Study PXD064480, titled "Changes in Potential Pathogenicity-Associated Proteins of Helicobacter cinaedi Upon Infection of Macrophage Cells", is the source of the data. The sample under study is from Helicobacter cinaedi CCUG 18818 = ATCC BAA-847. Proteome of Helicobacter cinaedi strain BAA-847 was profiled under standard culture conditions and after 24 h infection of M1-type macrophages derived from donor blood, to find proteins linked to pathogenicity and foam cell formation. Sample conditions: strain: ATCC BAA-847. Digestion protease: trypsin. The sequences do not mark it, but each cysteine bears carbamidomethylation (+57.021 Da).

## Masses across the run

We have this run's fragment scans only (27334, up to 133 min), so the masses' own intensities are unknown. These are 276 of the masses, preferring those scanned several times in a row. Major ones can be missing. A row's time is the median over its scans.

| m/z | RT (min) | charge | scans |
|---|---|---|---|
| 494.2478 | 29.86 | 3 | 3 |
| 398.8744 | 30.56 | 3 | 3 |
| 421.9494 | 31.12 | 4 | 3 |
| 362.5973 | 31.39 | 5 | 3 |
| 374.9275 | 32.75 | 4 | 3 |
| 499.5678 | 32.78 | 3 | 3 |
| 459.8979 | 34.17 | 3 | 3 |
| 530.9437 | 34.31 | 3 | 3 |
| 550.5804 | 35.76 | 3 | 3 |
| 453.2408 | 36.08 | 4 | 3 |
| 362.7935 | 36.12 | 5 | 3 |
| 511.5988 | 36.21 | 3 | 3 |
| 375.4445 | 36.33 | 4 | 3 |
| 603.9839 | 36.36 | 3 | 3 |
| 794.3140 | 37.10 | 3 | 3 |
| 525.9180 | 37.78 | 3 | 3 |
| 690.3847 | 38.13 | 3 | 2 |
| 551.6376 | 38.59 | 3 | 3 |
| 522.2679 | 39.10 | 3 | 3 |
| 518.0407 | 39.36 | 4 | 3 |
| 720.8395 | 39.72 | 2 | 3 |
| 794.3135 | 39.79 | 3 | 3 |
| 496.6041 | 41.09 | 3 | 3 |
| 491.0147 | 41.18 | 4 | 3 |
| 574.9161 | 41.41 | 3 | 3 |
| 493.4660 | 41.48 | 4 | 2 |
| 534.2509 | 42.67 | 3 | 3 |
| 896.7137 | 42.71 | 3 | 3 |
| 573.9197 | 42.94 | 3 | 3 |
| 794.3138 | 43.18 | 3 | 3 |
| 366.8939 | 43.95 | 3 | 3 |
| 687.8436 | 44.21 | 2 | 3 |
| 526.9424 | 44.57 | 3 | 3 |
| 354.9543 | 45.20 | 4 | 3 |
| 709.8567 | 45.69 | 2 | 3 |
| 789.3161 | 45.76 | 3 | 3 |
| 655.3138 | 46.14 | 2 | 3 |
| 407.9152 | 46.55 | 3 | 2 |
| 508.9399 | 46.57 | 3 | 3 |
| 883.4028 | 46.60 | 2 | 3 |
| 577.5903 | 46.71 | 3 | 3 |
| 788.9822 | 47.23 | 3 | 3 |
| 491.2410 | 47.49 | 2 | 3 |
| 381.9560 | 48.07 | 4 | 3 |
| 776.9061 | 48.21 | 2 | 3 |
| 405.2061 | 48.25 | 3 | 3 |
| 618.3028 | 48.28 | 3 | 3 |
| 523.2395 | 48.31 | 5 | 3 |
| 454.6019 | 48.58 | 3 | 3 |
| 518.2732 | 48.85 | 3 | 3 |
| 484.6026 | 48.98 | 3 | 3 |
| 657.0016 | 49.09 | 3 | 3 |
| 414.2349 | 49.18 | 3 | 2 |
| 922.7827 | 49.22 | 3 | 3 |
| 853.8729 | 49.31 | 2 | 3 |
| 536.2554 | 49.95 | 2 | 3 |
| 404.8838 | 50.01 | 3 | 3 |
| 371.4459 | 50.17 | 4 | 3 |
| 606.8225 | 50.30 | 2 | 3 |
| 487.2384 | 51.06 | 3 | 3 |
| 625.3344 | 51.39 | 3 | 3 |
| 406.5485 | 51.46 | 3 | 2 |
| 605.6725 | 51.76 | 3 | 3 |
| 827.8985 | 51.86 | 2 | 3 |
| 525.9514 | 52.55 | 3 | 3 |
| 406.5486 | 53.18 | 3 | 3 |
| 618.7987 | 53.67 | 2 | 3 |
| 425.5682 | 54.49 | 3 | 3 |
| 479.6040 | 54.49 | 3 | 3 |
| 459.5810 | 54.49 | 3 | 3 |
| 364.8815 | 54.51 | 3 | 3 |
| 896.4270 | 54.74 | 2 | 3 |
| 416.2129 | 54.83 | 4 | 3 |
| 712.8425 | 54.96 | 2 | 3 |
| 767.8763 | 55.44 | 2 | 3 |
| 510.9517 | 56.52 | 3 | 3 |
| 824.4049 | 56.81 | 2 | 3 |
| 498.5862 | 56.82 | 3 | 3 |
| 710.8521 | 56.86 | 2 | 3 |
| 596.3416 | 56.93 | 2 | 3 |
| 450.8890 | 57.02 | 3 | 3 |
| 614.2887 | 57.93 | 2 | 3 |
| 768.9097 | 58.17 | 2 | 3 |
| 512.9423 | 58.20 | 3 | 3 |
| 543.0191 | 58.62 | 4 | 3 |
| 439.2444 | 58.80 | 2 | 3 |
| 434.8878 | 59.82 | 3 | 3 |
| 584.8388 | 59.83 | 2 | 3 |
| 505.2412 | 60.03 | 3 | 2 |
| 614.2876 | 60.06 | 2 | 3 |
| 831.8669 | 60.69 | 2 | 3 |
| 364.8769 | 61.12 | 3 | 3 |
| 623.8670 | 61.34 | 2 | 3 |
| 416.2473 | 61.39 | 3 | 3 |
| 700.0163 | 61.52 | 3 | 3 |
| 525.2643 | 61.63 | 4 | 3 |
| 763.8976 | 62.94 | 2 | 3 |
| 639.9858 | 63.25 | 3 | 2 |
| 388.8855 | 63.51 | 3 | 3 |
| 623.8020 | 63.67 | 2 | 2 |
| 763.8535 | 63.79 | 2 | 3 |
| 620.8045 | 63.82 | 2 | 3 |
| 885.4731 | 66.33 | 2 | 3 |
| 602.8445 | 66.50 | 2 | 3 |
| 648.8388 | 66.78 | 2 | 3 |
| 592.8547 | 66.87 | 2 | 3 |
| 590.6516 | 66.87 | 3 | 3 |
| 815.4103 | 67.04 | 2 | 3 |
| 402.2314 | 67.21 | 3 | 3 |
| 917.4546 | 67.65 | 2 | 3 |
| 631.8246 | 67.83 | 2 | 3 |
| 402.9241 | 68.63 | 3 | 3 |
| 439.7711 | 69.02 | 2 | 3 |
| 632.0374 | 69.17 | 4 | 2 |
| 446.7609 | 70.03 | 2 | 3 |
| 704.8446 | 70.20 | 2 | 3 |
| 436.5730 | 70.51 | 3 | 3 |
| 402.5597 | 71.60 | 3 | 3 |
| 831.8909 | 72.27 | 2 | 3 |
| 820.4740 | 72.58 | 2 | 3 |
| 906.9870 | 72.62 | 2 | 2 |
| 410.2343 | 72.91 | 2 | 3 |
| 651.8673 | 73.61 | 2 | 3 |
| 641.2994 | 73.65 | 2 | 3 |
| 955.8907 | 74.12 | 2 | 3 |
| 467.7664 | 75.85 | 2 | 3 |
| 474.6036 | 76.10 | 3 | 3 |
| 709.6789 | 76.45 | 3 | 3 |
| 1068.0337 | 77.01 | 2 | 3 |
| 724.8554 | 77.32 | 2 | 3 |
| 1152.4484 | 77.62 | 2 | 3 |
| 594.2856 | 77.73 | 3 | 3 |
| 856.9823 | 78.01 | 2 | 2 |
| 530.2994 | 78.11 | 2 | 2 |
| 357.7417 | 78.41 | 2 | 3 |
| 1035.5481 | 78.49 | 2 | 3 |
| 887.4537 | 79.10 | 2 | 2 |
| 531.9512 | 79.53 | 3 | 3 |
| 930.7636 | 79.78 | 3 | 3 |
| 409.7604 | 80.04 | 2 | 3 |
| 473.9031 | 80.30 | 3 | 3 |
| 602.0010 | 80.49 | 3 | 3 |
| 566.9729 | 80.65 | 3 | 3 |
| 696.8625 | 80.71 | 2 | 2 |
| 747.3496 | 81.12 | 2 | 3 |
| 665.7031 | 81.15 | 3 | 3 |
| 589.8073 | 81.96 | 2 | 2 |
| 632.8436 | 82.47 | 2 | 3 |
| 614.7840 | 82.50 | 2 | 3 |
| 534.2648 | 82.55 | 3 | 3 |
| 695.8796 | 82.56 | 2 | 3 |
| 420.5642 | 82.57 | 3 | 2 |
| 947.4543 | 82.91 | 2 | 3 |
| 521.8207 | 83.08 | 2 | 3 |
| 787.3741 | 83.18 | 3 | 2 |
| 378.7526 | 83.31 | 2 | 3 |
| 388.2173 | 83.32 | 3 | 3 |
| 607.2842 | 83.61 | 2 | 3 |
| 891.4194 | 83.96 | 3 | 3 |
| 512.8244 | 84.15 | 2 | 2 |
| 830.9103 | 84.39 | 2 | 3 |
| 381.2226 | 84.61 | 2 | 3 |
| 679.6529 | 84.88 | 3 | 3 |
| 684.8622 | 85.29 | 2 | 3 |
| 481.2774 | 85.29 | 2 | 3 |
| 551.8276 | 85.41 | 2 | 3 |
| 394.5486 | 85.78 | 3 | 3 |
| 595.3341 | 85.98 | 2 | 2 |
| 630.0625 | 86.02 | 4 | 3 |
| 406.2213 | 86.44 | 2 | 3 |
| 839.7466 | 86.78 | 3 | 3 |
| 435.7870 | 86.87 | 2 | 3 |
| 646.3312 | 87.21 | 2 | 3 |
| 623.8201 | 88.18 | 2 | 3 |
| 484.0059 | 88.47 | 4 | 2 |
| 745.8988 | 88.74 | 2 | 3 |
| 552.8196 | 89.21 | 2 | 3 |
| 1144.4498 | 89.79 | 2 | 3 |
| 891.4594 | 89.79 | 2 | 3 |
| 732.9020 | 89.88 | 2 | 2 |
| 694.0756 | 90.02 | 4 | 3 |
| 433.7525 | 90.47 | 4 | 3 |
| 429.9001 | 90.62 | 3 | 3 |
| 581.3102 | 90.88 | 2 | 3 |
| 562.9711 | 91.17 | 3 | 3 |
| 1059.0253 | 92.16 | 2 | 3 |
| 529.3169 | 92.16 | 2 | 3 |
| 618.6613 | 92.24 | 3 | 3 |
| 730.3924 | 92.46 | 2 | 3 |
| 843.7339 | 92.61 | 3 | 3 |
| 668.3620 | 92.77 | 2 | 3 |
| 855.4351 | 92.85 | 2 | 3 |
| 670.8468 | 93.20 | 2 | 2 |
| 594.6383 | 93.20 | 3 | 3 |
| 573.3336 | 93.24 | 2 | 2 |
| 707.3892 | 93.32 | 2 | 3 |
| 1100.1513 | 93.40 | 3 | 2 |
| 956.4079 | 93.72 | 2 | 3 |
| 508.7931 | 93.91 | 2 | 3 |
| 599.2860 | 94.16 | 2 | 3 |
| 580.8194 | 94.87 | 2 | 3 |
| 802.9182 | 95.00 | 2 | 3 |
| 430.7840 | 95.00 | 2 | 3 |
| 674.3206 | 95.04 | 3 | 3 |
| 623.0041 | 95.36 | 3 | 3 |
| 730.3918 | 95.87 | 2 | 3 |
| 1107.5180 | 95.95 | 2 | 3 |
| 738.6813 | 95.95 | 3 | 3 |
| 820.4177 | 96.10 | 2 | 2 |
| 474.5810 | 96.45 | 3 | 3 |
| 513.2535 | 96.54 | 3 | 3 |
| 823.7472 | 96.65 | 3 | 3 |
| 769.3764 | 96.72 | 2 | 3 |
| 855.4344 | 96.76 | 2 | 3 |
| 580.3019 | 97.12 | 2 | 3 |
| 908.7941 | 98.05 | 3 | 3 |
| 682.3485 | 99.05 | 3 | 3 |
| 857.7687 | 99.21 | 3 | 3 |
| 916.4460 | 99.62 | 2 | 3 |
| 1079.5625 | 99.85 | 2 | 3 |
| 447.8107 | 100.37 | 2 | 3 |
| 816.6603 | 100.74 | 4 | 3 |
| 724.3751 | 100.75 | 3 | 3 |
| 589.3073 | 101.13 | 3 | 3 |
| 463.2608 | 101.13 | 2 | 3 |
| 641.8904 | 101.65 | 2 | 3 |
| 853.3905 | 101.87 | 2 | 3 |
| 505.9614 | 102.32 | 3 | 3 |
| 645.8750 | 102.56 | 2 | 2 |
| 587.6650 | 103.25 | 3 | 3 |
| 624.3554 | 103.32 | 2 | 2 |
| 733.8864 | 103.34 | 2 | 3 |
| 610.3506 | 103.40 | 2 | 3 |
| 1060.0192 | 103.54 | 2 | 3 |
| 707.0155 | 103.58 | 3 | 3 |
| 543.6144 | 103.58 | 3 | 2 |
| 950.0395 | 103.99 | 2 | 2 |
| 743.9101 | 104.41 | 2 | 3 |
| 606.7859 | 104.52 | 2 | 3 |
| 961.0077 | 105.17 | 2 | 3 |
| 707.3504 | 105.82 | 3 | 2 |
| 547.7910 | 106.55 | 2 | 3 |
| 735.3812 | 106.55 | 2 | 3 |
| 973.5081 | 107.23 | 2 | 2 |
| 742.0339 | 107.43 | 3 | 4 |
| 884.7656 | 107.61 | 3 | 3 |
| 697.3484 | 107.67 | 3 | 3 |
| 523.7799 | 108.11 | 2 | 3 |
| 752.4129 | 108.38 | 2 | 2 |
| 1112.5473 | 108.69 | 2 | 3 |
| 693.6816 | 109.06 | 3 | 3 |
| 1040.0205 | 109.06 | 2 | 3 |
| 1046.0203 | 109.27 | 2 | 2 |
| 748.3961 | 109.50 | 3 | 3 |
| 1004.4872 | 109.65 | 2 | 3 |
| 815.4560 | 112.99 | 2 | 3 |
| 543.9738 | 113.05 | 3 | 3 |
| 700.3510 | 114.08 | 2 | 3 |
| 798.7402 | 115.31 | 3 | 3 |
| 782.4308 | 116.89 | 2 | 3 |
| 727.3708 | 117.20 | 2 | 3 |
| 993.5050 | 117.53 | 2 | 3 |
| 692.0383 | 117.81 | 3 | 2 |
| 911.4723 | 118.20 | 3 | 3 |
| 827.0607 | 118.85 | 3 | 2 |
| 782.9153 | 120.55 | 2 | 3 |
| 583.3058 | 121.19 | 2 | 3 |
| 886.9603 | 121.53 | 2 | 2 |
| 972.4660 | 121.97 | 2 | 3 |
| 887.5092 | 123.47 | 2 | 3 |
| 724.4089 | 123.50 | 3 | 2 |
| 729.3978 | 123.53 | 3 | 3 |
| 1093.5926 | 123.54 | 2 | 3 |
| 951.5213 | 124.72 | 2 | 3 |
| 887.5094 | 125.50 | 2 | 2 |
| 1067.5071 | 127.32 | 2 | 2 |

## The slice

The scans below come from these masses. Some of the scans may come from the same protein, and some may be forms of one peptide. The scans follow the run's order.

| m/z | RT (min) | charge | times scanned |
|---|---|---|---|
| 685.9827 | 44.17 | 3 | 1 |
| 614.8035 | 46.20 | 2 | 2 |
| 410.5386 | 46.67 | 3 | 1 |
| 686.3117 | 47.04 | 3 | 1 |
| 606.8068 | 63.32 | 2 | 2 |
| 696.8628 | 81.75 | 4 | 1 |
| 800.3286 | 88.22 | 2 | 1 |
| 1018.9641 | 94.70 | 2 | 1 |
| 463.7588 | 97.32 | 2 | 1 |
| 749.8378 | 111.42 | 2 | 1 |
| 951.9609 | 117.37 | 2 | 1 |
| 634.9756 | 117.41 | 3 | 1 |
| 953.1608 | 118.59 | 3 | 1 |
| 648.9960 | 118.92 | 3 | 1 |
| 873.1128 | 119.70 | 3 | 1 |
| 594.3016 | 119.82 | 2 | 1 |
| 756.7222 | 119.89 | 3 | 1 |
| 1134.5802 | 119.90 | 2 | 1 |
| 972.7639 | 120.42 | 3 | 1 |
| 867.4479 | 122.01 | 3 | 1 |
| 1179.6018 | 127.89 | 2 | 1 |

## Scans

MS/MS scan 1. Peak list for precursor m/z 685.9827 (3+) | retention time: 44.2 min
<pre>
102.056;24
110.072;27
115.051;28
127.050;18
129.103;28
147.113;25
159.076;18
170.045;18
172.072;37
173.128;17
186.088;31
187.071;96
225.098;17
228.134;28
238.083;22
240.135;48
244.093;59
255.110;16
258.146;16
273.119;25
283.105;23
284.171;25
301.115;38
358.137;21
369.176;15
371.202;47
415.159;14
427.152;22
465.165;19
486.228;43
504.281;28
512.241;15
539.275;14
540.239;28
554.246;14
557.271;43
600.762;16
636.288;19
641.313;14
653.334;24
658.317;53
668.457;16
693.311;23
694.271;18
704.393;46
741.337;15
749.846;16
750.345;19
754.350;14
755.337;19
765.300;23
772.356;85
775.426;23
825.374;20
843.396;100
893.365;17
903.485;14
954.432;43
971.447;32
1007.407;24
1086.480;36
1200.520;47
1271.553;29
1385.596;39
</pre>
ID: GGGEGSLLNANDQANTADSHK, probability 0.99
Fragment matches: 843.396 = y8 | 187.071 = internal-GE | 772.356 = y7 | 244.093 = internal-DQ | 658.317 = y6 | 240.135 = internal-GSL-H2O | 371.202 = y3 | 1200.520 = y11 | 486.228 = y4 | 557.271 = y5 | 954.432 = y9-NH3 | 1385.596 = y13 | 301.115 = b4 | 172.072 = b3 | 1086.480 = y10 | 971.447 = y9 | 186.088 = internal-NA | 1271.553 = y12 | 540.239 = b7-H2O | 228.134 = internal-LN | 129.103 = y1-H2O | 115.051 = b2 | 110.072 = imm. H | 147.113 = y1 | 284.171 = y2 | 273.119 = a4 | 102.056 = imm. E | 653.334 = b8-H2O | 283.105 = b4-H2O | 693.311 = y13(2+) | 427.152 = b6-H2O | 358.137 = b5 | 825.374 = y8-H2O | 755.337 = y7-NH3 | 636.288 = y12(2+) | 750.345 = y14(2+) M+1 | 159.076 = internal-GE-CO | 225.098 = internal-SH | 600.762 = y11(2+) | 749.846 = y14(2+) | 258.146 = internal-GSL | 741.337 = y14-NH3(2+) | 415.159 = internal-NAND | 754.350 = y7-H2O

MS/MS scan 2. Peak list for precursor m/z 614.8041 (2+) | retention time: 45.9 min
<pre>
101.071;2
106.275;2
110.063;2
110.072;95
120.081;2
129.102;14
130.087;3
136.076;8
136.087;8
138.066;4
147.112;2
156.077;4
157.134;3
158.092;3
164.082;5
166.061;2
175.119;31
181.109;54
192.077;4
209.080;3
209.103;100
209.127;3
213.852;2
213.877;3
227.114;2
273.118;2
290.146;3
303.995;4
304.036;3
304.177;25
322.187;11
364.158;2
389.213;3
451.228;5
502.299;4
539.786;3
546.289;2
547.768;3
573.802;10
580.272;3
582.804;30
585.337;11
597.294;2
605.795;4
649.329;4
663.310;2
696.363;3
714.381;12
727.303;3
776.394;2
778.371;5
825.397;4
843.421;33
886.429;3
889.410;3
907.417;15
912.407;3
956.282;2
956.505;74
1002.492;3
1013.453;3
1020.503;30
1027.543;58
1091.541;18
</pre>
ID: HAIEEM(ox)LVDR, probability 0.99
Fragment matches: 209.103 = b2 | 110.072 = imm. H | 956.505 = y8-CH4SO | 1027.543 = y9-CH4SO | 181.109 = a2 | 843.421 = y7-CH4SO | 175.119 = y1 | 582.804 = p-CH4SO(2+) | 1020.503 = y8 | 304.177 = b3-H2O | 1091.541 = y9 | 907.417 = y7 | 714.381 = y6-CH4SO | 585.337 = y5-CH4SO | 322.187 = b3 | 778.371 = y6 | 451.228 = b4 | 502.299 = y4 | 605.795 = p-H2O(2+) | 649.329 = y5 | 889.410 = y7-H2O | 290.146 = y2 | 580.272 = b5 | 727.303 = b6 | 389.213 = y3 | 158.092 = y1-NH3 | 1002.492 = y8-H2O | 273.118 = y2-NH3 | 776.394 = b7-CH4SO | 663.310 = b6-CH4SO | 364.158 = b6(2+)

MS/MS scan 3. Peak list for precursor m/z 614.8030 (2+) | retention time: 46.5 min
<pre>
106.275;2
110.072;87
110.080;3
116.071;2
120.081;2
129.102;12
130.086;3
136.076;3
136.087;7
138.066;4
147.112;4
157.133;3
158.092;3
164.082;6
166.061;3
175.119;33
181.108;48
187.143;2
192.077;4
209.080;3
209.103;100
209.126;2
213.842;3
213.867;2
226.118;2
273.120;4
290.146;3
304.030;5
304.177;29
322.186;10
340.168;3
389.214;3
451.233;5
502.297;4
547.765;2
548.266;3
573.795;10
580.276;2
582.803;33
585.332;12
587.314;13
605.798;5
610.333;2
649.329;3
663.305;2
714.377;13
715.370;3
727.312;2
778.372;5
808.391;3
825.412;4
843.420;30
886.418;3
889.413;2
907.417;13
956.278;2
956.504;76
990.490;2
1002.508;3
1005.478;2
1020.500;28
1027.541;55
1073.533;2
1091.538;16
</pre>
Same precursor as scan 2. Recurring here: that scan's y2, y3, y4, y5, y6, y7, y8 and y9.
ID: HAIEEM(ox)LVDR, probability 0.99
Fragment matches: 209.103 = b2 | 110.072 = imm. H | 956.504 = y8-CH4SO | 1027.541 = y9-CH4SO | 181.108 = a2 | 582.803 = p-CH4SO(2+) | 175.119 = y1 | 843.420 = y7-CH4SO | 304.177 = b3-H2O | 1020.500 = y8 | 1091.538 = y9 | 714.377 = y6-CH4SO | 907.417 = y7 | 585.332 = y5-CH4SO | 322.186 = b3 | 778.372 = y6 | 451.233 = b4 | 605.798 = p-H2O(2+) | 502.297 = y4 | 273.120 = y2-NH3 | 649.329 = y5 | 290.146 = y2 | 158.092 = y1-NH3 | 389.214 = y3 | 727.312 = b6 | 889.413 = y7-H2O | 1073.533 = y9-H2O | 990.490 = b9-CH4SO | 580.276 = b5 | 663.305 = b6-CH4SO

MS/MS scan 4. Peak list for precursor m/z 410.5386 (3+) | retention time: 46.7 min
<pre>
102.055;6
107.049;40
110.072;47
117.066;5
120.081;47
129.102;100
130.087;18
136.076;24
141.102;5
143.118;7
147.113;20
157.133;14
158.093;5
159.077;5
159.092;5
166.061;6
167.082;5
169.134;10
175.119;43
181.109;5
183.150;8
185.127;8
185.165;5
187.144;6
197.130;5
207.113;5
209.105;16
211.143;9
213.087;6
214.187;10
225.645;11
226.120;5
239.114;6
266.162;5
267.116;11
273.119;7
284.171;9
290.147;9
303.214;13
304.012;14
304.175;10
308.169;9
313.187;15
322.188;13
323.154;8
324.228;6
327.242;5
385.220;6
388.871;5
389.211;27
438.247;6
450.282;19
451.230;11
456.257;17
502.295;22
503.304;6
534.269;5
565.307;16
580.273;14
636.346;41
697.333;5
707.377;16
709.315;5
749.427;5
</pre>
ID: HAIEEM(ox)LVDR as its M+1 isotope, probability 0.99
Fragment matches: 110.072 = imm. H | 175.119 = y1 | 389.211 = y3 | 502.295 = y4 | 209.105 = b2 | 580.273 = b5 | 322.188 = b3 | 451.230 = b4 | 304.175 = b3-H2O | 290.147 = y2 | 273.119 = y2-NH3 | 102.055 = imm. E | 388.871 = p-CH4SO(3+) | 181.109 = a2 | 158.093 = y1-NH3 | 226.120 = b4(2+)

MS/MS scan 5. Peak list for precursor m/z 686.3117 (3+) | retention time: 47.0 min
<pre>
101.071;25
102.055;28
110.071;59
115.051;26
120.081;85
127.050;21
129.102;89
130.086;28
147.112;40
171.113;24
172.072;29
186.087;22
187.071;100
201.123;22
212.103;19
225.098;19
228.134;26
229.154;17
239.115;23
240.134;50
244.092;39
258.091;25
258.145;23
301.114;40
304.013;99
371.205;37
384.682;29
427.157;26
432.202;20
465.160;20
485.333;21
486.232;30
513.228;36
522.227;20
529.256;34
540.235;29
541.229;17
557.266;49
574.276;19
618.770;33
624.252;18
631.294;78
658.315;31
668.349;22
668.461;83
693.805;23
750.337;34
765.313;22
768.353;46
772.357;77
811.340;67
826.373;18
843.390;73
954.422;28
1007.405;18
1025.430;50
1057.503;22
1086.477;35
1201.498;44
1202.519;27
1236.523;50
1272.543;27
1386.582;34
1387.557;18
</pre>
Relative to scan 1, the neutral mass is about 0.99 Da heavier. Shared peaks include scan 1's b4, y1, y3, y4, y5, y6, y7 and y8. Shifted by that mass, divided by the ion's charge: scan 1's y11 to 1201.498, y12 to 1272.543, y13 to 1386.582, y13(2+) to 693.805, y14(2+) to 750.337.
ID: GGGEGSLLNAN(deam)DQANTADSHK, probability 0.98
Fragment matches: 129.102 = y1-H2O | 772.357 = y7 | 843.390 = y8 | 110.071 = imm. H | 240.134 = internal-GSL-H2O | 557.266 = y5 | 768.353 = b9-NH3 | 1201.498 = y11 | 301.114 = b4 | 147.112 = y1 | 244.092 = internal-GGE | 371.205 = y3 | 1086.477 = b12 | 1386.582 = y13 | 750.337 = y14(2+) | 658.315 = y6 | 486.232 = y4 | 540.235 = b7-H2O | 172.072 = b3 | 954.422 = b11-NH3 | 130.086 = y1-NH3 | 102.055 = imm. E | 1272.543 = y12 | 427.157 = b6-H2O | 115.051 = b2 | 101.071 = imm. Q | 258.145 = internal-GSL | 693.805 = y13(2+) | 826.373 = y8-NH3

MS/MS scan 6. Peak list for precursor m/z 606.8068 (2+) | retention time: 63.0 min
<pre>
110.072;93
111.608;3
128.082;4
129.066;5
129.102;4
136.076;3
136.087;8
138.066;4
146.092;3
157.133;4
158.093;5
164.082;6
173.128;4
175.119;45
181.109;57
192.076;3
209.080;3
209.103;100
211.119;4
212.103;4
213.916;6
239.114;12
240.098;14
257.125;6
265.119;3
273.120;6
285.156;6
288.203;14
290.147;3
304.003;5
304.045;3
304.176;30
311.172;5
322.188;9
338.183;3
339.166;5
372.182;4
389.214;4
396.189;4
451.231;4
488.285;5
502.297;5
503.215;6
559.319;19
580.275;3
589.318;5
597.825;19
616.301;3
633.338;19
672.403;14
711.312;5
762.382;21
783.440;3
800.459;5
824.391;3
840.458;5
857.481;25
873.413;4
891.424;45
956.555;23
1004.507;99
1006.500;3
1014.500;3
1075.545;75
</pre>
Against scan 3, this peptide measures about 15.99 Da lighter. The peaks in common include scan 3's b2, b3, b4, b5, y1, y2, y3 and y4. Shifted by that mass: scan 3's b6 to 711.312, y5 to 633.338, y6 to 762.382, y7 to 891.424, y8 to 1004.507.
ID: HAIEEMLVDR, probability 0.99
Fragment matches: 209.103 = b2 | 1004.507 = y8 | 110.072 = imm. H | 1075.545 = y9 | 181.109 = a2 | 175.119 = y1 | 891.424 = y7 | 304.176 = b3-H2O | 762.382 = y6 | 633.338 = y5 | 322.188 = b3 | 503.215 = internal-IEEM | 273.120 = y2-NH3 | 502.297 = y4 | 158.093 = y1-NH3 | 711.312 = b6 | 873.413 = y7-H2O | 389.214 = y3 | 451.231 = b4 | 580.275 = b5 | 290.147 = y2 | 824.391 = b7
Apparently also in the isolation window: QQVGQIAAEIR (2+, m/z 606.84): 257.125 = b2 | 288.203 = y2 | 488.285 = y4 | 559.319 = y5 | 672.403 = y6 | 800.459 = y7 | 857.481 = y8 | 956.555 = y9

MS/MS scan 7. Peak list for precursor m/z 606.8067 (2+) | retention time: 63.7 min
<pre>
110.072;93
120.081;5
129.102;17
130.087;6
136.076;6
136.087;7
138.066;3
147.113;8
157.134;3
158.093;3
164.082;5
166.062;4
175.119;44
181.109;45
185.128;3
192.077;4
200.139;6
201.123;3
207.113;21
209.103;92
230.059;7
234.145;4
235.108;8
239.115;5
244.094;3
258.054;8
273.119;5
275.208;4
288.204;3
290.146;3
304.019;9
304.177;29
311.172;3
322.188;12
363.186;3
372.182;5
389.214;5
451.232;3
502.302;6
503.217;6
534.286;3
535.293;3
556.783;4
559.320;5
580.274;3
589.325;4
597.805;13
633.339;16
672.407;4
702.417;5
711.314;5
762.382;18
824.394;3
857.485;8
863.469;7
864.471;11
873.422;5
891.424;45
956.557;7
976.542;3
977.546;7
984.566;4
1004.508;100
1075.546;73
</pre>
Same precursor as scan 6. Shared peaks include scan 6's y2, y3, y4, y5, y6, y7, y8 and y9.
ID: HAIEEMLVDR, probability 0.99
Fragment matches: 1004.508 = y8 | 110.072 = imm. H | 209.103 = b2 | 1075.546 = y9 | 181.109 = a2 | 891.424 = y7 | 175.119 = y1 | 304.177 = b3-H2O | 762.382 = y6 | 633.339 = y5 | 597.805 = p-H2O(2+) | 322.188 = b3 | 503.217 = internal-IEEM | 502.302 = y4 | 273.119 = y2-NH3 | 711.314 = b6 | 389.214 = y3 | 873.422 = y7-H2O | 157.134 = internal-AI-CO | 290.146 = y2 | 580.274 = b5 | 824.394 = b7 | 185.128 = internal-AI | 451.232 = b4 | 158.093 = y1-NH3

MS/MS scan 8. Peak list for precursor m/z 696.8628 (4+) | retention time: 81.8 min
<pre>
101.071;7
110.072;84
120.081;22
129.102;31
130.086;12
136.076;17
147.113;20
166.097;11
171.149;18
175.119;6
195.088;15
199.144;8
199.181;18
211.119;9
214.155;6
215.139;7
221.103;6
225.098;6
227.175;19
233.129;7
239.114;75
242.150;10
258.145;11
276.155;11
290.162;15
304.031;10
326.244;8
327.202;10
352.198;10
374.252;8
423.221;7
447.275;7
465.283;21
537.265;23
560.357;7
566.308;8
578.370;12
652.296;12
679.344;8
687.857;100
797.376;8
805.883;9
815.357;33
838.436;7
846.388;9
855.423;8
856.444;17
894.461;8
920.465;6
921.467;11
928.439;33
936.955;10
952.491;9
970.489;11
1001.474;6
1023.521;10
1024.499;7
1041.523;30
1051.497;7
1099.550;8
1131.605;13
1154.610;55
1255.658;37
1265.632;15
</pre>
ID: VVQILQTQYVESENKEYEIDKAR as its M+2 isotope, probability 0.95
Fragment matches: 928.439 = y15-NH3(2+) | 171.149 = a2 | 136.076 = imm. Y | 1265.632 = y10 | 936.955 = y15(2+) | 1023.521 = y8 | 327.202 = b3 | 805.883 = y13(2+) | 894.461 = y7 | 855.423 = y14(2+) | 374.252 = y3 | 199.144 = b2 | 797.376 = y13-NH3(2+) | 101.071 = imm. Q | 1051.497 = y17(2+) | 175.119 = y1

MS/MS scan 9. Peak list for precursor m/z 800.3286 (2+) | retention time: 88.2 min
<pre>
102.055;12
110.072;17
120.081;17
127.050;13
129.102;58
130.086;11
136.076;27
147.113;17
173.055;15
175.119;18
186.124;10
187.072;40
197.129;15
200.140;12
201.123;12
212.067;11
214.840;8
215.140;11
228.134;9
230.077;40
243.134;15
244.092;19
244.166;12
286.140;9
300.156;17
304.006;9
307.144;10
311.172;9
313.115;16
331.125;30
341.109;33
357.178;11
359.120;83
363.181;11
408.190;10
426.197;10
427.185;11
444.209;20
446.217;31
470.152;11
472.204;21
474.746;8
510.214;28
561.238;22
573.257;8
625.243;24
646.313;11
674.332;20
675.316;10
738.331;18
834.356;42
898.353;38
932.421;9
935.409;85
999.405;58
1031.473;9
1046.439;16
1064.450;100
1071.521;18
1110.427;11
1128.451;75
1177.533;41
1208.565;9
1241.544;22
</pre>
ID: not identified

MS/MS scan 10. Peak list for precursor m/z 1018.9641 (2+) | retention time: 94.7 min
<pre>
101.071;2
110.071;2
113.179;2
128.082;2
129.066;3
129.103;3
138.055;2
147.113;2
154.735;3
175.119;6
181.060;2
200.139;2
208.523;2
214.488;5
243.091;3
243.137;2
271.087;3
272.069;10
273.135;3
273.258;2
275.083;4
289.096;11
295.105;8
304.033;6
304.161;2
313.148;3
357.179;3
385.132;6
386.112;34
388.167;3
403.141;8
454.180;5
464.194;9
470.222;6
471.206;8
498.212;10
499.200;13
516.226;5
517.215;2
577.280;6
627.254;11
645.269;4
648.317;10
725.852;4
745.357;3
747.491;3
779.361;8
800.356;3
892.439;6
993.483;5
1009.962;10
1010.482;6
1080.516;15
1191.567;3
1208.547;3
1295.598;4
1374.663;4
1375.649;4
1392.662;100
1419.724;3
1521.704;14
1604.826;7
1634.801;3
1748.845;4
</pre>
ID: QCNLEPSQSTLMALCER, probability 0.99
Fragment matches: 1392.662 = y12 | 386.112 = b3-NH3 | 1080.516 = y9 | 1521.704 = y13 | 499.200 = b4-NH3 | 627.254 = b5-H2O | 289.096 = b2 | 648.317 = y5 | 272.069 = b2-NH3 | 1009.962 = p-H2O(2+) | 498.212 = b4-H2O | 464.194 = y3 | 779.361 = y6 | 403.141 = b3 | 577.280 = y4 | 385.132 = b3-H2O | 175.119 = y1 | 892.439 = y7 | 516.226 = b4 | 993.483 = y8 | 645.269 = b5 | 1374.663 = y12-H2O | 275.083 = internal-CN | 1748.845 = y15 | 1375.649 = y12-NH3 | 1295.598 = y11 | 357.179 = internal-NLE | 1634.801 = y14 | 271.087 = b2-H2O | 1191.567 = y10-NH3 | 388.167 = internal-CNL | 304.161 = y2 | 101.071 = a1 | 243.137 = internal-LE

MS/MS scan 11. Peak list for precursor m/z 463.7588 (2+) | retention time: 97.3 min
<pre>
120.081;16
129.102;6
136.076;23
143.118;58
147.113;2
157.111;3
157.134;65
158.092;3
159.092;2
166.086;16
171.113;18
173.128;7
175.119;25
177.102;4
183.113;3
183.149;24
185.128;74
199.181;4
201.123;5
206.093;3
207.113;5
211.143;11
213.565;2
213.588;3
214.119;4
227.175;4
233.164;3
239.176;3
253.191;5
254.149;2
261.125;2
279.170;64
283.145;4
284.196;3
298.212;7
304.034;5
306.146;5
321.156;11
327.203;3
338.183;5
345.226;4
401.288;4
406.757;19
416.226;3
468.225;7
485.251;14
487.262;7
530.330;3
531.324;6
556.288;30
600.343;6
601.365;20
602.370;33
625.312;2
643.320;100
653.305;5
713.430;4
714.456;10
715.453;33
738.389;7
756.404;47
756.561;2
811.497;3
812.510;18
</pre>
ID: GLLSAFYR, probability 0.99
Fragment matches: 643.320 = y5 | 143.118 = a2 | 756.404 = y6 | 556.288 = y4 | 175.119 = y1 | 136.076 = imm. Y | 171.113 = b2 | 120.081 = imm. F | 485.251 = y3 | 321.156 = y2-NH3 | 173.128 = internal-LS-CO | 468.225 = y3-NH3 | 738.389 = y6-H2O | 338.183 = y2 | 306.146 = internal-SAF | 201.123 = internal-LS | 199.181 = internal-LL-CO | 227.175 = internal-LL | 158.092 = y1-NH3 | 183.113 = internal-LS-H2O | 284.196 = b3 | 625.312 = y5-H2O
Apparently also in the isolation window: IPLAELIR (2+, m/z 462.80): 211.143 = b2 | 401.288 = y3 | 530.330 = y4 | 601.365 = y5 | 714.456 = y6

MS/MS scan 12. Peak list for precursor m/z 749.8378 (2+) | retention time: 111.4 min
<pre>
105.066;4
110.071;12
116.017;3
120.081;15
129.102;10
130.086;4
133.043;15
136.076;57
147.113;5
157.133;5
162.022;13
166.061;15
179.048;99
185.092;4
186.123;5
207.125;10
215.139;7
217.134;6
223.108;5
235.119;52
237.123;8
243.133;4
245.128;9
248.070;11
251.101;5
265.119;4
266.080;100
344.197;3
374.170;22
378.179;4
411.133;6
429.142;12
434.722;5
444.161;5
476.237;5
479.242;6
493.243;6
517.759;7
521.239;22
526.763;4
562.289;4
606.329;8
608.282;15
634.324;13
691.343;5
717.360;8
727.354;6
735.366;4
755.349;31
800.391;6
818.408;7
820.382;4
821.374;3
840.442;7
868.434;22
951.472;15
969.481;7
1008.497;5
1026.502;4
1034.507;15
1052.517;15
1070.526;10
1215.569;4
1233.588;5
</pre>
ID: PHPFEFLTTYSC, probability 0.99
Fragment matches: 266.080 = y2 | 179.048 = y1 | 136.076 = imm. Y | 235.119 = b2 | 755.349 = b6 | 868.434 = b7 | 521.239 = internal-PFEF | 374.170 = internal-PFE | 1052.517 = b9-H2O | 133.043 = imm. C(cam) | 608.282 = b5 | 120.081 = imm. F | 951.472 = b8-H2O | 634.324 = internal-PFEFL | 110.071 = imm. H | 429.142 = y3 | 248.070 = y2-H2O | 207.125 = a2 | 1070.526 = b9 | 245.128 = internal-PF | 237.123 = internal-TY-CO | 969.481 = b8 | 215.139 = internal-LT | 840.442 = a7 | 727.354 = a6 | 217.134 = internal-PF-CO | 411.133 = y3-H2O | 479.242 = b4 | 476.237 = b8-H2O(2+) | 223.108 = internal-YS-CO | 251.101 = internal-YS | 1233.588 = b10 | 434.722 = b7(2+) | 378.179 = b6(2+) | 526.763 = b9-H2O(2+) | 265.119 = internal-TY | 735.366 = internal-PFEFLT

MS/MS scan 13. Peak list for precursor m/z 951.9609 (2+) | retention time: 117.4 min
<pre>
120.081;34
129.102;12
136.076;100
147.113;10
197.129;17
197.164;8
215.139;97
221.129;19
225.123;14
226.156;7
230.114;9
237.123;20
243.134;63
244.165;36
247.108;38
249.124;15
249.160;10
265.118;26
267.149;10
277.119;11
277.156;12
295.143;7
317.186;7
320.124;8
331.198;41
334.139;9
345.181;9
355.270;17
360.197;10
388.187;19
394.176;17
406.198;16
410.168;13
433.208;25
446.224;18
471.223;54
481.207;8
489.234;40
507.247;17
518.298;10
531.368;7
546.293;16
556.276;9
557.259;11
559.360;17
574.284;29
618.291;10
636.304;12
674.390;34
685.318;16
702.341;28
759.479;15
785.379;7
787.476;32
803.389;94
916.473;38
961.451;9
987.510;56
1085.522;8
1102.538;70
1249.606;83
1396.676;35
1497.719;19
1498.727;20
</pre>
ID: EIYTFFDAITQQDSPK, probability 0.99
Fragment matches: 136.076 = imm. Y | 215.139 = a2 | 803.389 = y7 | 1249.606 = y11 | 1102.538 = y10 | 243.134 = b2 | 987.510 = y9 | 331.198 = y3 | 489.234 = b4-H2O | 916.473 = y8 | 247.108 = internal-YT-H2O | 244.165 = y2 | 1396.676 = y12 | 120.081 = imm. F | 574.284 = y5 | 702.341 = y6 | 265.118 = internal-YT | 237.123 = internal-YT-CO | 1498.727 = y13 M+1 | 1497.719 = y13 | 388.187 = b3-H2O | 221.129 = internal-TF-CO | 446.224 = y4 | 507.247 = b4 | 406.198 = b3 | 685.318 = y6-NH3 | 249.124 = internal-TF | 225.123 = b2-H2O | 410.168 = internal-FFD | 129.102 = y1-H2O | 636.304 = b5-H2O | 277.156 = internal-IY | 557.259 = y5-NH3 | 249.160 = internal-IY-CO | 147.113 = y1 | 267.149 = internal-FF-CO | 230.114 = internal-TQ | 556.276 = y5-H2O | 334.139 = internal-FDA | 481.207 = internal-FFDA | 226.156 = y2-H2O | 785.379 = y7-H2O | 295.143 = internal-FF

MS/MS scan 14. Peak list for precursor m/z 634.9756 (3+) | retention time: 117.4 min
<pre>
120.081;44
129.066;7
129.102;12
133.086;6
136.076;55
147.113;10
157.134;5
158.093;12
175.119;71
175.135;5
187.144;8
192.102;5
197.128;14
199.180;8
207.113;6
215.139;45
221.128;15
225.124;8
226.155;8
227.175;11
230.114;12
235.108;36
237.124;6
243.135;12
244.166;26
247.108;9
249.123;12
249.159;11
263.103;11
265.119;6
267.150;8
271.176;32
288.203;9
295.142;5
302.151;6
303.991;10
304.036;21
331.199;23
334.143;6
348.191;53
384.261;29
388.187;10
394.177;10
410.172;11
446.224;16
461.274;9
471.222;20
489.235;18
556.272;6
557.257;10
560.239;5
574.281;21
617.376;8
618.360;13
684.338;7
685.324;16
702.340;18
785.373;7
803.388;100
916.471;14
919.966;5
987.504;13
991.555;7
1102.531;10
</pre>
The same neutral mass as scan 13, in a different charge state and at about the same time. Recurring here: scan 13's y3, y4, y5, y6, y7, y8, y9 and y10.
ID: EIYTFFDAITQQDSPK, probability 0.99
Fragment matches: 803.388 = y7 | 136.076 = imm. Y | 215.139 = a2 | 120.081 = imm. F | 235.108 = internal-FD-CO | 244.166 = y2 | 331.199 = y3 | 574.281 = y5 | 489.235 = b4-H2O | 702.340 = y6 | 685.324 = y6-NH3 | 446.224 = y4 | 221.128 = internal-TF-CO | 916.471 = y8 | 987.504 = y9 | 243.135 = b2 | 230.114 = internal-TQ | 249.123 = internal-TF | 129.102 = y1-H2O | 263.103 = internal-FD | 410.172 = internal-FFD | 557.257 = y5-NH3 | 147.113 = y1 | 1102.531 = y10 | 388.187 = b3-H2O | 247.108 = internal-YT-H2O | 267.150 = internal-FF-CO | 225.124 = b2-H2O | 226.155 = y2-H2O | 684.338 = y6-H2O | 785.373 = y7-H2O | 237.124 = internal-YT-CO | 265.119 = internal-YT | 556.272 = y5-H2O | 295.142 = internal-FF

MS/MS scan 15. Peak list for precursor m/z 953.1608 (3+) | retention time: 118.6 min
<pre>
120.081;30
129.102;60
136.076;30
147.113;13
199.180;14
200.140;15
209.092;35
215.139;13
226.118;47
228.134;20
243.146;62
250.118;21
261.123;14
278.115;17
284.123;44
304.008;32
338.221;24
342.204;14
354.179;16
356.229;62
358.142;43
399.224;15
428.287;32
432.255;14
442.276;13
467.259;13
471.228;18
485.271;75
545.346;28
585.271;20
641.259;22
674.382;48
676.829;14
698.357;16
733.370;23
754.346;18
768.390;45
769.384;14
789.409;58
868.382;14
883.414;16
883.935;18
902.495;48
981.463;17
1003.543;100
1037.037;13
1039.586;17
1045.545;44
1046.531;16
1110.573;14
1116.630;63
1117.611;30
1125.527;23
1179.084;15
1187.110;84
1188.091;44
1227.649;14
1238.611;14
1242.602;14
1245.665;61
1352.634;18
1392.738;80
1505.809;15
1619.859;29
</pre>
ID: NKIEPGEPMEINLFELTLDEIREK, probability 0.99
Fragment matches: 1003.543 = y8 | 1187.110 = y20(2+) | 1392.738 = y11 | 485.271 = b4 | 1116.630 = y9 | 356.229 = b3 | 243.146 = b2 | 1245.665 = y10 | 129.102 = y1-H2O | 789.409 = y6 | 674.382 = y5 | 902.495 = y7 | 226.118 = b2-NH3 | 768.390 = b7 | 284.123 = internal-EPG | 1045.545 = y17(2+) | 358.142 = internal-EPM | 120.081 = imm. F | 1619.859 = y13 | 545.346 = y4 | 338.221 = b3-H2O | 1125.527 = b10 | 733.370 = b13(2+) | 641.259 = internal-PGEPME | 228.134 = internal-IN | 585.271 = internal-PMEIN | 471.228 = internal-PMEI | 1352.634 = b12 | 698.357 = internal-PMEINL | 200.140 = internal-IN-CO | 1505.809 = y12 | 432.255 = y3 | 1238.611 = b11 | 1227.649 = y10-H2O | 676.829 = b12(2+) | 147.113 = y1 | 467.259 = b4-H2O | 1037.037 = y17-NH3(2+) | 215.139 = internal-LT

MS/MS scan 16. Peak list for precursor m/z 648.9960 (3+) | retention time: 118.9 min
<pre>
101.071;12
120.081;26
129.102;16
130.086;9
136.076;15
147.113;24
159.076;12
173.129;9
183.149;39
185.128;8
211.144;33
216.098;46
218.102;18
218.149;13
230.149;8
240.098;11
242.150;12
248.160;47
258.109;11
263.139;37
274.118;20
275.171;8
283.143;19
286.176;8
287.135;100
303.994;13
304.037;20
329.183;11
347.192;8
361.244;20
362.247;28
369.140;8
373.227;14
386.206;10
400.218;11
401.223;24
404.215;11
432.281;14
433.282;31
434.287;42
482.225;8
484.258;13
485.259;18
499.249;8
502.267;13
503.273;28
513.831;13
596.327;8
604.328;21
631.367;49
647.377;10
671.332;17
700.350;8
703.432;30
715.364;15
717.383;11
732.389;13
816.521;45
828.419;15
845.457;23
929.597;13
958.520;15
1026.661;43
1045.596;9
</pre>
ID: FYQGQFESLLQSIEQK, probability 0.90
Fragment matches: 120.081 = imm. F | 147.113 = y1 | 604.328 = y5 | 283.143 = a2 | 129.102 = y1-H2O | 715.364 = y6-NH3 | 136.076 = imm. Y | 732.389 = y6 | 101.071 = imm. Q | 404.215 = y3 | 386.206 = y3-H2O | 130.086 = y1-NH3 | 1045.596 = y9 | 275.171 = y2

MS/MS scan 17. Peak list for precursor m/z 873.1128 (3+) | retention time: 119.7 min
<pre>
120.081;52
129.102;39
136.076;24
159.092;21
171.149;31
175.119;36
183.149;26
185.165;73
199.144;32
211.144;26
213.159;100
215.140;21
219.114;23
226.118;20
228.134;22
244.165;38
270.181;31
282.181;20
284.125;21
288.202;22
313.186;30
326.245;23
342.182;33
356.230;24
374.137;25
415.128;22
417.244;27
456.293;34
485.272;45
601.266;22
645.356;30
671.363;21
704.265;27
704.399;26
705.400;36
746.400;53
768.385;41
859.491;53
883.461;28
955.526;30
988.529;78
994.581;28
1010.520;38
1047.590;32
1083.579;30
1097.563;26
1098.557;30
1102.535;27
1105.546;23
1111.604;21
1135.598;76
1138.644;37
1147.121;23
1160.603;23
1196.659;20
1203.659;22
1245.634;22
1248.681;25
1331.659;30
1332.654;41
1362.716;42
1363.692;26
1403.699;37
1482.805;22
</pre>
ID: NKIEPGEPM(ox)EINLFELTLDEIR as its M+1 isotope, probability 0.98
Fragment matches: 988.529 = y8 | 1135.598 = y9 | 859.491 = y7 | 746.400 = y6 | 120.081 = imm. F | 485.272 = b4 | 1362.716 = y11 | 768.385 = b7 | 175.119 = y1 | 645.356 = y5 | 417.244 = y3 | 374.137 = internal-EPM(ox) | 1248.681 = y10 | 356.230 = b3 | 288.202 = y2 | 601.266 = internal-PM(ox)EIN | 284.125 = internal-EPG | 226.118 = b2-NH3

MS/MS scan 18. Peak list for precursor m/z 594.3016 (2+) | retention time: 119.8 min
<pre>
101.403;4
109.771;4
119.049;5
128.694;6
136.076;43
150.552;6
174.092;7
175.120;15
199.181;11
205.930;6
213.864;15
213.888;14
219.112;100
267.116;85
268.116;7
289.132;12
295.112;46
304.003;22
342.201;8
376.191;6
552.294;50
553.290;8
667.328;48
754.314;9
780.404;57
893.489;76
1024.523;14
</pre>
ID: YMLLDFVMR, probability 0.99
Fragment matches: 267.116 = a2 | 893.489 = y7 | 780.404 = y6 | 552.294 = y4 | 667.328 = y5 | 295.112 = b2 | 136.076 = imm. Y | 175.120 = y1 | 1024.523 = y8 | 289.132 = y2-NH3 | 342.201 = internal-LLD

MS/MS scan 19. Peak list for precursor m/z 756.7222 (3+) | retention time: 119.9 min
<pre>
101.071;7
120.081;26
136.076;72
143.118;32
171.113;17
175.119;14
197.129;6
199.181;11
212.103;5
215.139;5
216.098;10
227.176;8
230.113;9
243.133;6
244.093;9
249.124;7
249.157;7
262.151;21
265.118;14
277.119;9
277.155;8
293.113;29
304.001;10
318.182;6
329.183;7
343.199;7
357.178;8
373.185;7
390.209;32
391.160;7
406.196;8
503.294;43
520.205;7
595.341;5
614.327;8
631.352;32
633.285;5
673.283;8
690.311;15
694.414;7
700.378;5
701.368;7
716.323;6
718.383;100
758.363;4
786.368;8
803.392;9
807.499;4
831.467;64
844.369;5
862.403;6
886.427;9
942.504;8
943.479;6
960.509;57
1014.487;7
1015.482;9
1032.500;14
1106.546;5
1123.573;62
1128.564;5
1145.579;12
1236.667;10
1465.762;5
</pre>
ID: AVFENELTQIYELSQIQSR, probability 0.99
Fragment matches: 718.383 = y6 | 136.076 = imm. Y | 831.467 = y7 | 1123.573 = y9 | 960.509 = y8 | 503.294 = y4 | 631.352 = y5 | 390.209 = y3 | 143.118 = a2 | 293.113 = internal-YE | 120.081 = imm. F | 262.151 = y2 | 171.113 = b2 | 690.311 = b6 | 1032.500 = b9 | 265.118 = internal-YE-CO | 175.119 = y1 | 1145.579 = b10 | 1236.667 = y10 | 216.098 = internal-SQ | 886.427 = b8-H2O | 1015.482 = b9-NH3 | 803.392 = b7 | 277.119 = internal-FE | 244.093 = internal-EN | 230.113 = internal-TQ | 786.368 = b7-NH3 | 942.504 = y8-H2O | 277.155 = internal-IY | 406.196 = internal-IYE | 614.327 = y5-NH3 | 357.178 = internal-NEL | 673.283 = b6-NH3 | 1014.487 = b9-H2O | 249.124 = internal-FE-CO | 373.185 = y3-NH3 | 249.157 = internal-IY-CO | 101.071 = imm. Q | 329.183 = internal-LSQ | 520.205 = internal-FENE | 391.160 = internal-FEN | 343.199 = internal-LTQ | 197.129 = internal-LT-H2O | 318.182 = b3 | 943.479 = y8-NH3 | 243.133 = internal-EL | 1106.546 = y9-NH3 | 212.103 = internal-TQ-H2O | 215.139 = internal-LT | 1128.564 = b10-NH3 | 1465.762 = y12 | 700.378 = y6-H2O

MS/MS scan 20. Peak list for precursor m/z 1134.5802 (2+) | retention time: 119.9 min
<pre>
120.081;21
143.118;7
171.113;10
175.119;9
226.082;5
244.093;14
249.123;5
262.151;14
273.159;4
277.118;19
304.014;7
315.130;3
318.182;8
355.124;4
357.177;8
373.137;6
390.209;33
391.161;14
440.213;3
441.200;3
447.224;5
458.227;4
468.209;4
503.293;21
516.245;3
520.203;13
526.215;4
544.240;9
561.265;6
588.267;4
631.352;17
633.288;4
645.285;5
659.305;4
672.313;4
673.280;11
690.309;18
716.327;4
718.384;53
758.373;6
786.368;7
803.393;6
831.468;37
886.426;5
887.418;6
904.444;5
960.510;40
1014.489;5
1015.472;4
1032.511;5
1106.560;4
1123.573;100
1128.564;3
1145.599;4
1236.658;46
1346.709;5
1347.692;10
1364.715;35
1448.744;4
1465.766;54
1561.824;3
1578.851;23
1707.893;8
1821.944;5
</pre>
The same neutral mass as scan 19, in a different charge state and at about the same time. Shared peaks include scan 19's y4, y5, y6, y7, y8, y9, y10 and y12.
ID: AVFENELTQIYELSQIQSR, probability 0.99
Fragment matches: 1123.573 = y9 | 1465.766 = y12 | 718.384 = y6 | 1236.658 = y10 | 960.510 = y8 | 831.468 = y7 | 1364.715 = y11 | 390.209 = y3 | 1578.851 = y13 | 503.293 = y4 | 120.081 = imm. F | 277.118 = internal-FE | 690.309 = b6 | 631.352 = y5 | 262.151 = y2 | 391.161 = internal-FEN | 244.093 = internal-EN | 520.203 = internal-FENE | 673.280 = b6-NH3 | 1347.692 = y11-NH3 | 171.113 = b2 | 175.119 = y1 | 544.240 = b5-NH3 | 318.182 = b3 | 357.177 = internal-NEL | 1707.893 = y14 | 143.118 = a2 | 786.368 = b7-NH3 | 373.137 = internal-ENE | 561.265 = b5 | 803.393 = b7 | 887.418 = b8-NH3 | 447.224 = b4 | 904.444 = b8 | 226.082 = internal-EN-H2O | 249.123 = internal-FE-CO | 1821.944 = y15 | 886.426 = b8-H2O | 1346.709 = y11-H2O | 1014.489 = b9-H2O | 1448.744 = y12-NH3 | 458.227 = internal-NELT | 1015.472 = b9-NH3 | 355.124 = internal-ENE-H2O | 1128.564 = b10-NH3 | 1561.824 = y13-NH3

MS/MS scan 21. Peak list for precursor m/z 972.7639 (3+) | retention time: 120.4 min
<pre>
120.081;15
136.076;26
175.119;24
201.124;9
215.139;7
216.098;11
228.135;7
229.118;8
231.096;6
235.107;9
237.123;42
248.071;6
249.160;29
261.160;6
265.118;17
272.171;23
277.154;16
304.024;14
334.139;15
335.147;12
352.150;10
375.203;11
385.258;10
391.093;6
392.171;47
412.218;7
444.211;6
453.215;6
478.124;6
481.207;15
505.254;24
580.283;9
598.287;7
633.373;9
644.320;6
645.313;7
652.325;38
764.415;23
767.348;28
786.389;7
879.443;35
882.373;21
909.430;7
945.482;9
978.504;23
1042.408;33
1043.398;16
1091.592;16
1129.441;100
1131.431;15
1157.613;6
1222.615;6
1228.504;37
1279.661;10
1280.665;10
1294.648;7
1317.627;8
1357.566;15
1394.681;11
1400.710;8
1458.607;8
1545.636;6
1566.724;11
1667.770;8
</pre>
ID: TYSFVESLTNLDSTEVSCDDFLGCR as its M+1 isotope, probability 0.98
Fragment matches: 1129.441 = y9 | 392.171 = y3 | 237.123 = a2 | 652.325 = y5 | 1228.504 = y10 | 1042.408 = y8 | 767.348 = y6 | 136.076 = imm. Y | 505.254 = y4 | 175.119 = y1 | 882.373 = y7 | 265.118 = b2 | 334.139 = b3-H2O | 120.081 = imm. F | 1357.566 = y11 | 481.207 = b4-H2O | 335.147 = y2 | 216.098 = internal-TN | 352.150 = b3 | 235.107 = internal-SF | 201.124 = internal-SL | 580.283 = b5-H2O | 229.118 = internal-VE | 1458.607 = y12 | 598.287 = b5 | 215.139 = internal-LT | 228.135 = internal-NL | 909.430 = b8-H2O | 444.211 = internal-TNLD | 391.093 = internal-CDD | 1545.636 = y13 | 478.124 = internal-SCDD | 261.160 = internal-FL | 231.096 = internal-TE | 248.071 = internal-SC

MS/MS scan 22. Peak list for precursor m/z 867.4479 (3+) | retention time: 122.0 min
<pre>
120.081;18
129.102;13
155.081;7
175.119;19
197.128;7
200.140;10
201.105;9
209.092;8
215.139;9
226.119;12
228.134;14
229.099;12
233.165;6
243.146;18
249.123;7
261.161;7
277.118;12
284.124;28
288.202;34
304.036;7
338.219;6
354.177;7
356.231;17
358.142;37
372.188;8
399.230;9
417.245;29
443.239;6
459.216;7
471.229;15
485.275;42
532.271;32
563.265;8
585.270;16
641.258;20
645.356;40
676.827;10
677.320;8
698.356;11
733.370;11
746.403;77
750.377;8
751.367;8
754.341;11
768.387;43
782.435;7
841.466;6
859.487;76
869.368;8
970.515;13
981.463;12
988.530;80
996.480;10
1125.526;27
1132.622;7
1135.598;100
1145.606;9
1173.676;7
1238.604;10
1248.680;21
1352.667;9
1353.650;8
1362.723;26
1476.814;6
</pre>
Relative to scan 15, the neutral mass is about 257.14 Da lighter. The peaks in common include that scan's b2, b3, b4, b7, b10, b11, b12(2+) and b13(2+). Moved by the same mass: that scan's y3 to 175.119 (y1 here), y4 to 288.202 (y2 here), y5 to 417.245 (y3 here), y6 to 532.271 (y4 here), y7 to 645.356 (y5 here).
ID: NKIEPGEPMEINLFELTLDEIR, probability 0.99
Fragment matches: 1135.598 = y9 | 988.530 = y8 | 746.403 = y6 | 859.487 = y7 | 768.387 = b7 | 485.275 = b4 | 645.356 = y5 | 358.142 = internal-EPM | 288.202 = y2 | 532.271 = y4 | 417.245 = y3 | 284.124 = internal-EPG | 1125.526 = b10 | 1362.723 = y11 | 1248.680 = y10 | 641.258 = internal-PGEPME | 175.119 = y1 | 243.146 = b2 | 120.081 = imm. F | 356.231 = b3 | 585.270 = internal-PMEIN | 471.229 = internal-PMEI | 228.134 = internal-IN | 970.515 = y8-H2O | 277.118 = internal-FE | 226.119 = b2-NH3 | 229.099 = internal-PM | 733.370 = b13(2+) | 698.356 = internal-PMEINL | 1238.604 = b11 | 996.480 = b9 | 676.827 = b12(2+) | 200.140 = internal-IN-CO | 201.105 = internal-PM-CO | 399.230 = y3-H2O | 215.139 = internal-LT | 750.377 = b7-H2O | 751.367 = b7-NH3 | 563.265 = b10(2+) | 197.128 = internal-LT-H2O | 249.123 = internal-FE-CO | 261.161 = internal-LF | 155.081 = internal-PG | 338.219 = b3-H2O | 233.165 = internal-LF-CO

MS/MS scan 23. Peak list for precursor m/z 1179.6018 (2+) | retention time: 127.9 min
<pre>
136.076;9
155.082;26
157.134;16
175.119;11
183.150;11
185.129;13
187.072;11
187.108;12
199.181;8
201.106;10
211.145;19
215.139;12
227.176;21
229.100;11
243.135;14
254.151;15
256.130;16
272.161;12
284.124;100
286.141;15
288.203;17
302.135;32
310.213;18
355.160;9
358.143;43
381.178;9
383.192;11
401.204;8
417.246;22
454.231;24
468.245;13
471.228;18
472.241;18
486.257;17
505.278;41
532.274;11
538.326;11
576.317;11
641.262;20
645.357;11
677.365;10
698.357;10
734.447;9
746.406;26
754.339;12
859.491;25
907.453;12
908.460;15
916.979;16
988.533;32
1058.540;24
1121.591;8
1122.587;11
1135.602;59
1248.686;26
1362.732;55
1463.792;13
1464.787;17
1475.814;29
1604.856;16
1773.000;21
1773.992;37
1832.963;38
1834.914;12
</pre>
Compared with scan 22, this peptide measures about 242.13 Da lighter. Shared peaks include scan 22's y4, y5, y6, y7, y8, y9, y10 and y11. Shifted by that mass: scan 22's b4 to 243.135 (b2 here), b9 to 754.339 (b7 here).
ID: IEPGEPMEINLFELTLDEIR, probability 0.99
Fragment matches: 284.124 = internal-EPG | 1135.602 = y9 | 1362.732 = y11 | 358.143 = internal-EPM | 1832.963 = y15 | 988.533 = y8 | 1475.814 = y12 | 746.406 = y6 | 1248.686 = y10 | 859.491 = y7 | 1058.540 = y18(2+) | 417.246 = y3 | 641.262 = internal-PGEPME | 471.228 = internal-PMEI | 288.203 = y2 | 1604.856 = y13 | 916.979 = y15(2+) | 908.460 = y15-NH3(2+) | 243.135 = b2 | 215.139 = a2 | 754.339 = b7 | 645.357 = y5 | 175.119 = y1 | 532.274 = y4 | 698.357 = internal-PMEINL | 381.178 = internal-PGEP

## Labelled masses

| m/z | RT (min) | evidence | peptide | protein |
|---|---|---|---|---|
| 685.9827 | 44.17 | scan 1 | GGGEGSLLNANDQANTADSHK | ciaB |
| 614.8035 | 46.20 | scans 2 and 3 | HAIEEM(ox)LVDR | glnA |
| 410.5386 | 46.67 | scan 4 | HAIEEM(ox)LVDR as its M+1 isotope | glnA |
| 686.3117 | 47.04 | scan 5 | GGGEGSLLNAN(deam)DQANTADSHK | ciaB |
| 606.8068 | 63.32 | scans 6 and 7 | HAIEEMLVDR | glnA |
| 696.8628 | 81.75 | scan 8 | VVQILQTQYVESENKEYEIDKAR as its M+2 isotope | ciaB |
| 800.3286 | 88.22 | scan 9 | unlabelled | - |
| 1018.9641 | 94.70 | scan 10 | QCNLEPSQSTLMALCER | ciaB |
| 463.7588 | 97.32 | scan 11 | GLLSAFYR | ciaB |
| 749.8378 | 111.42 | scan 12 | PHPFEFLTTYSC | glnA |
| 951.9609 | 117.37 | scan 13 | EIYTFFDAITQQDSPK | ciaB |
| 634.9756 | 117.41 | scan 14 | EIYTFFDAITQQDSPK | ciaB |
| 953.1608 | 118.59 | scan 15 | NKIEPGEPMEINLFELTLDEIREK | glnA |
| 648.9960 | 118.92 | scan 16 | FYQGQFESLLQSIEQK | ciaB |
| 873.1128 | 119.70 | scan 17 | NKIEPGEPM(ox)EINLFELTLDEIR as its M+1 isotope | glnA |
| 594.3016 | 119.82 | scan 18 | YMLLDFVMR | ciaB |
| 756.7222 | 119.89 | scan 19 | AVFENELTQIYELSQIQSR | ciaB |
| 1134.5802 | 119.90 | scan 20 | AVFENELTQIYELSQIQSR | ciaB |
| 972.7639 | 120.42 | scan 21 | TYSFVESLTNLDSTEVSCDDFLGCR as its M+1 isotope | ciaB |
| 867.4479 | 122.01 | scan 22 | NKIEPGEPMEINLFELTLDEIR | glnA |
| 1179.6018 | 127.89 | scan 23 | IEPGEPMEINLFELTLDEIR | glnA |

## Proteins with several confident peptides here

- Scans 1, 5, 8, 10, 11, 13, 14, 16, 18, 19, 20 and 21: 9 peptides of Invasion antigen B (ciaB, A0AAI8MMN6). These scans cover residues 6-40, 50-66, 75-130 and 165-210 of its 685 residues.
- Scans 2, 3, 4, 6, 7, 12, 15, 17, 22 and 23: 5 peptides of Glutamine synthetase (glnA, A0ABN0BC61). These scans cover residues 405-428, 439-448 and 481-492 of its 492 residues.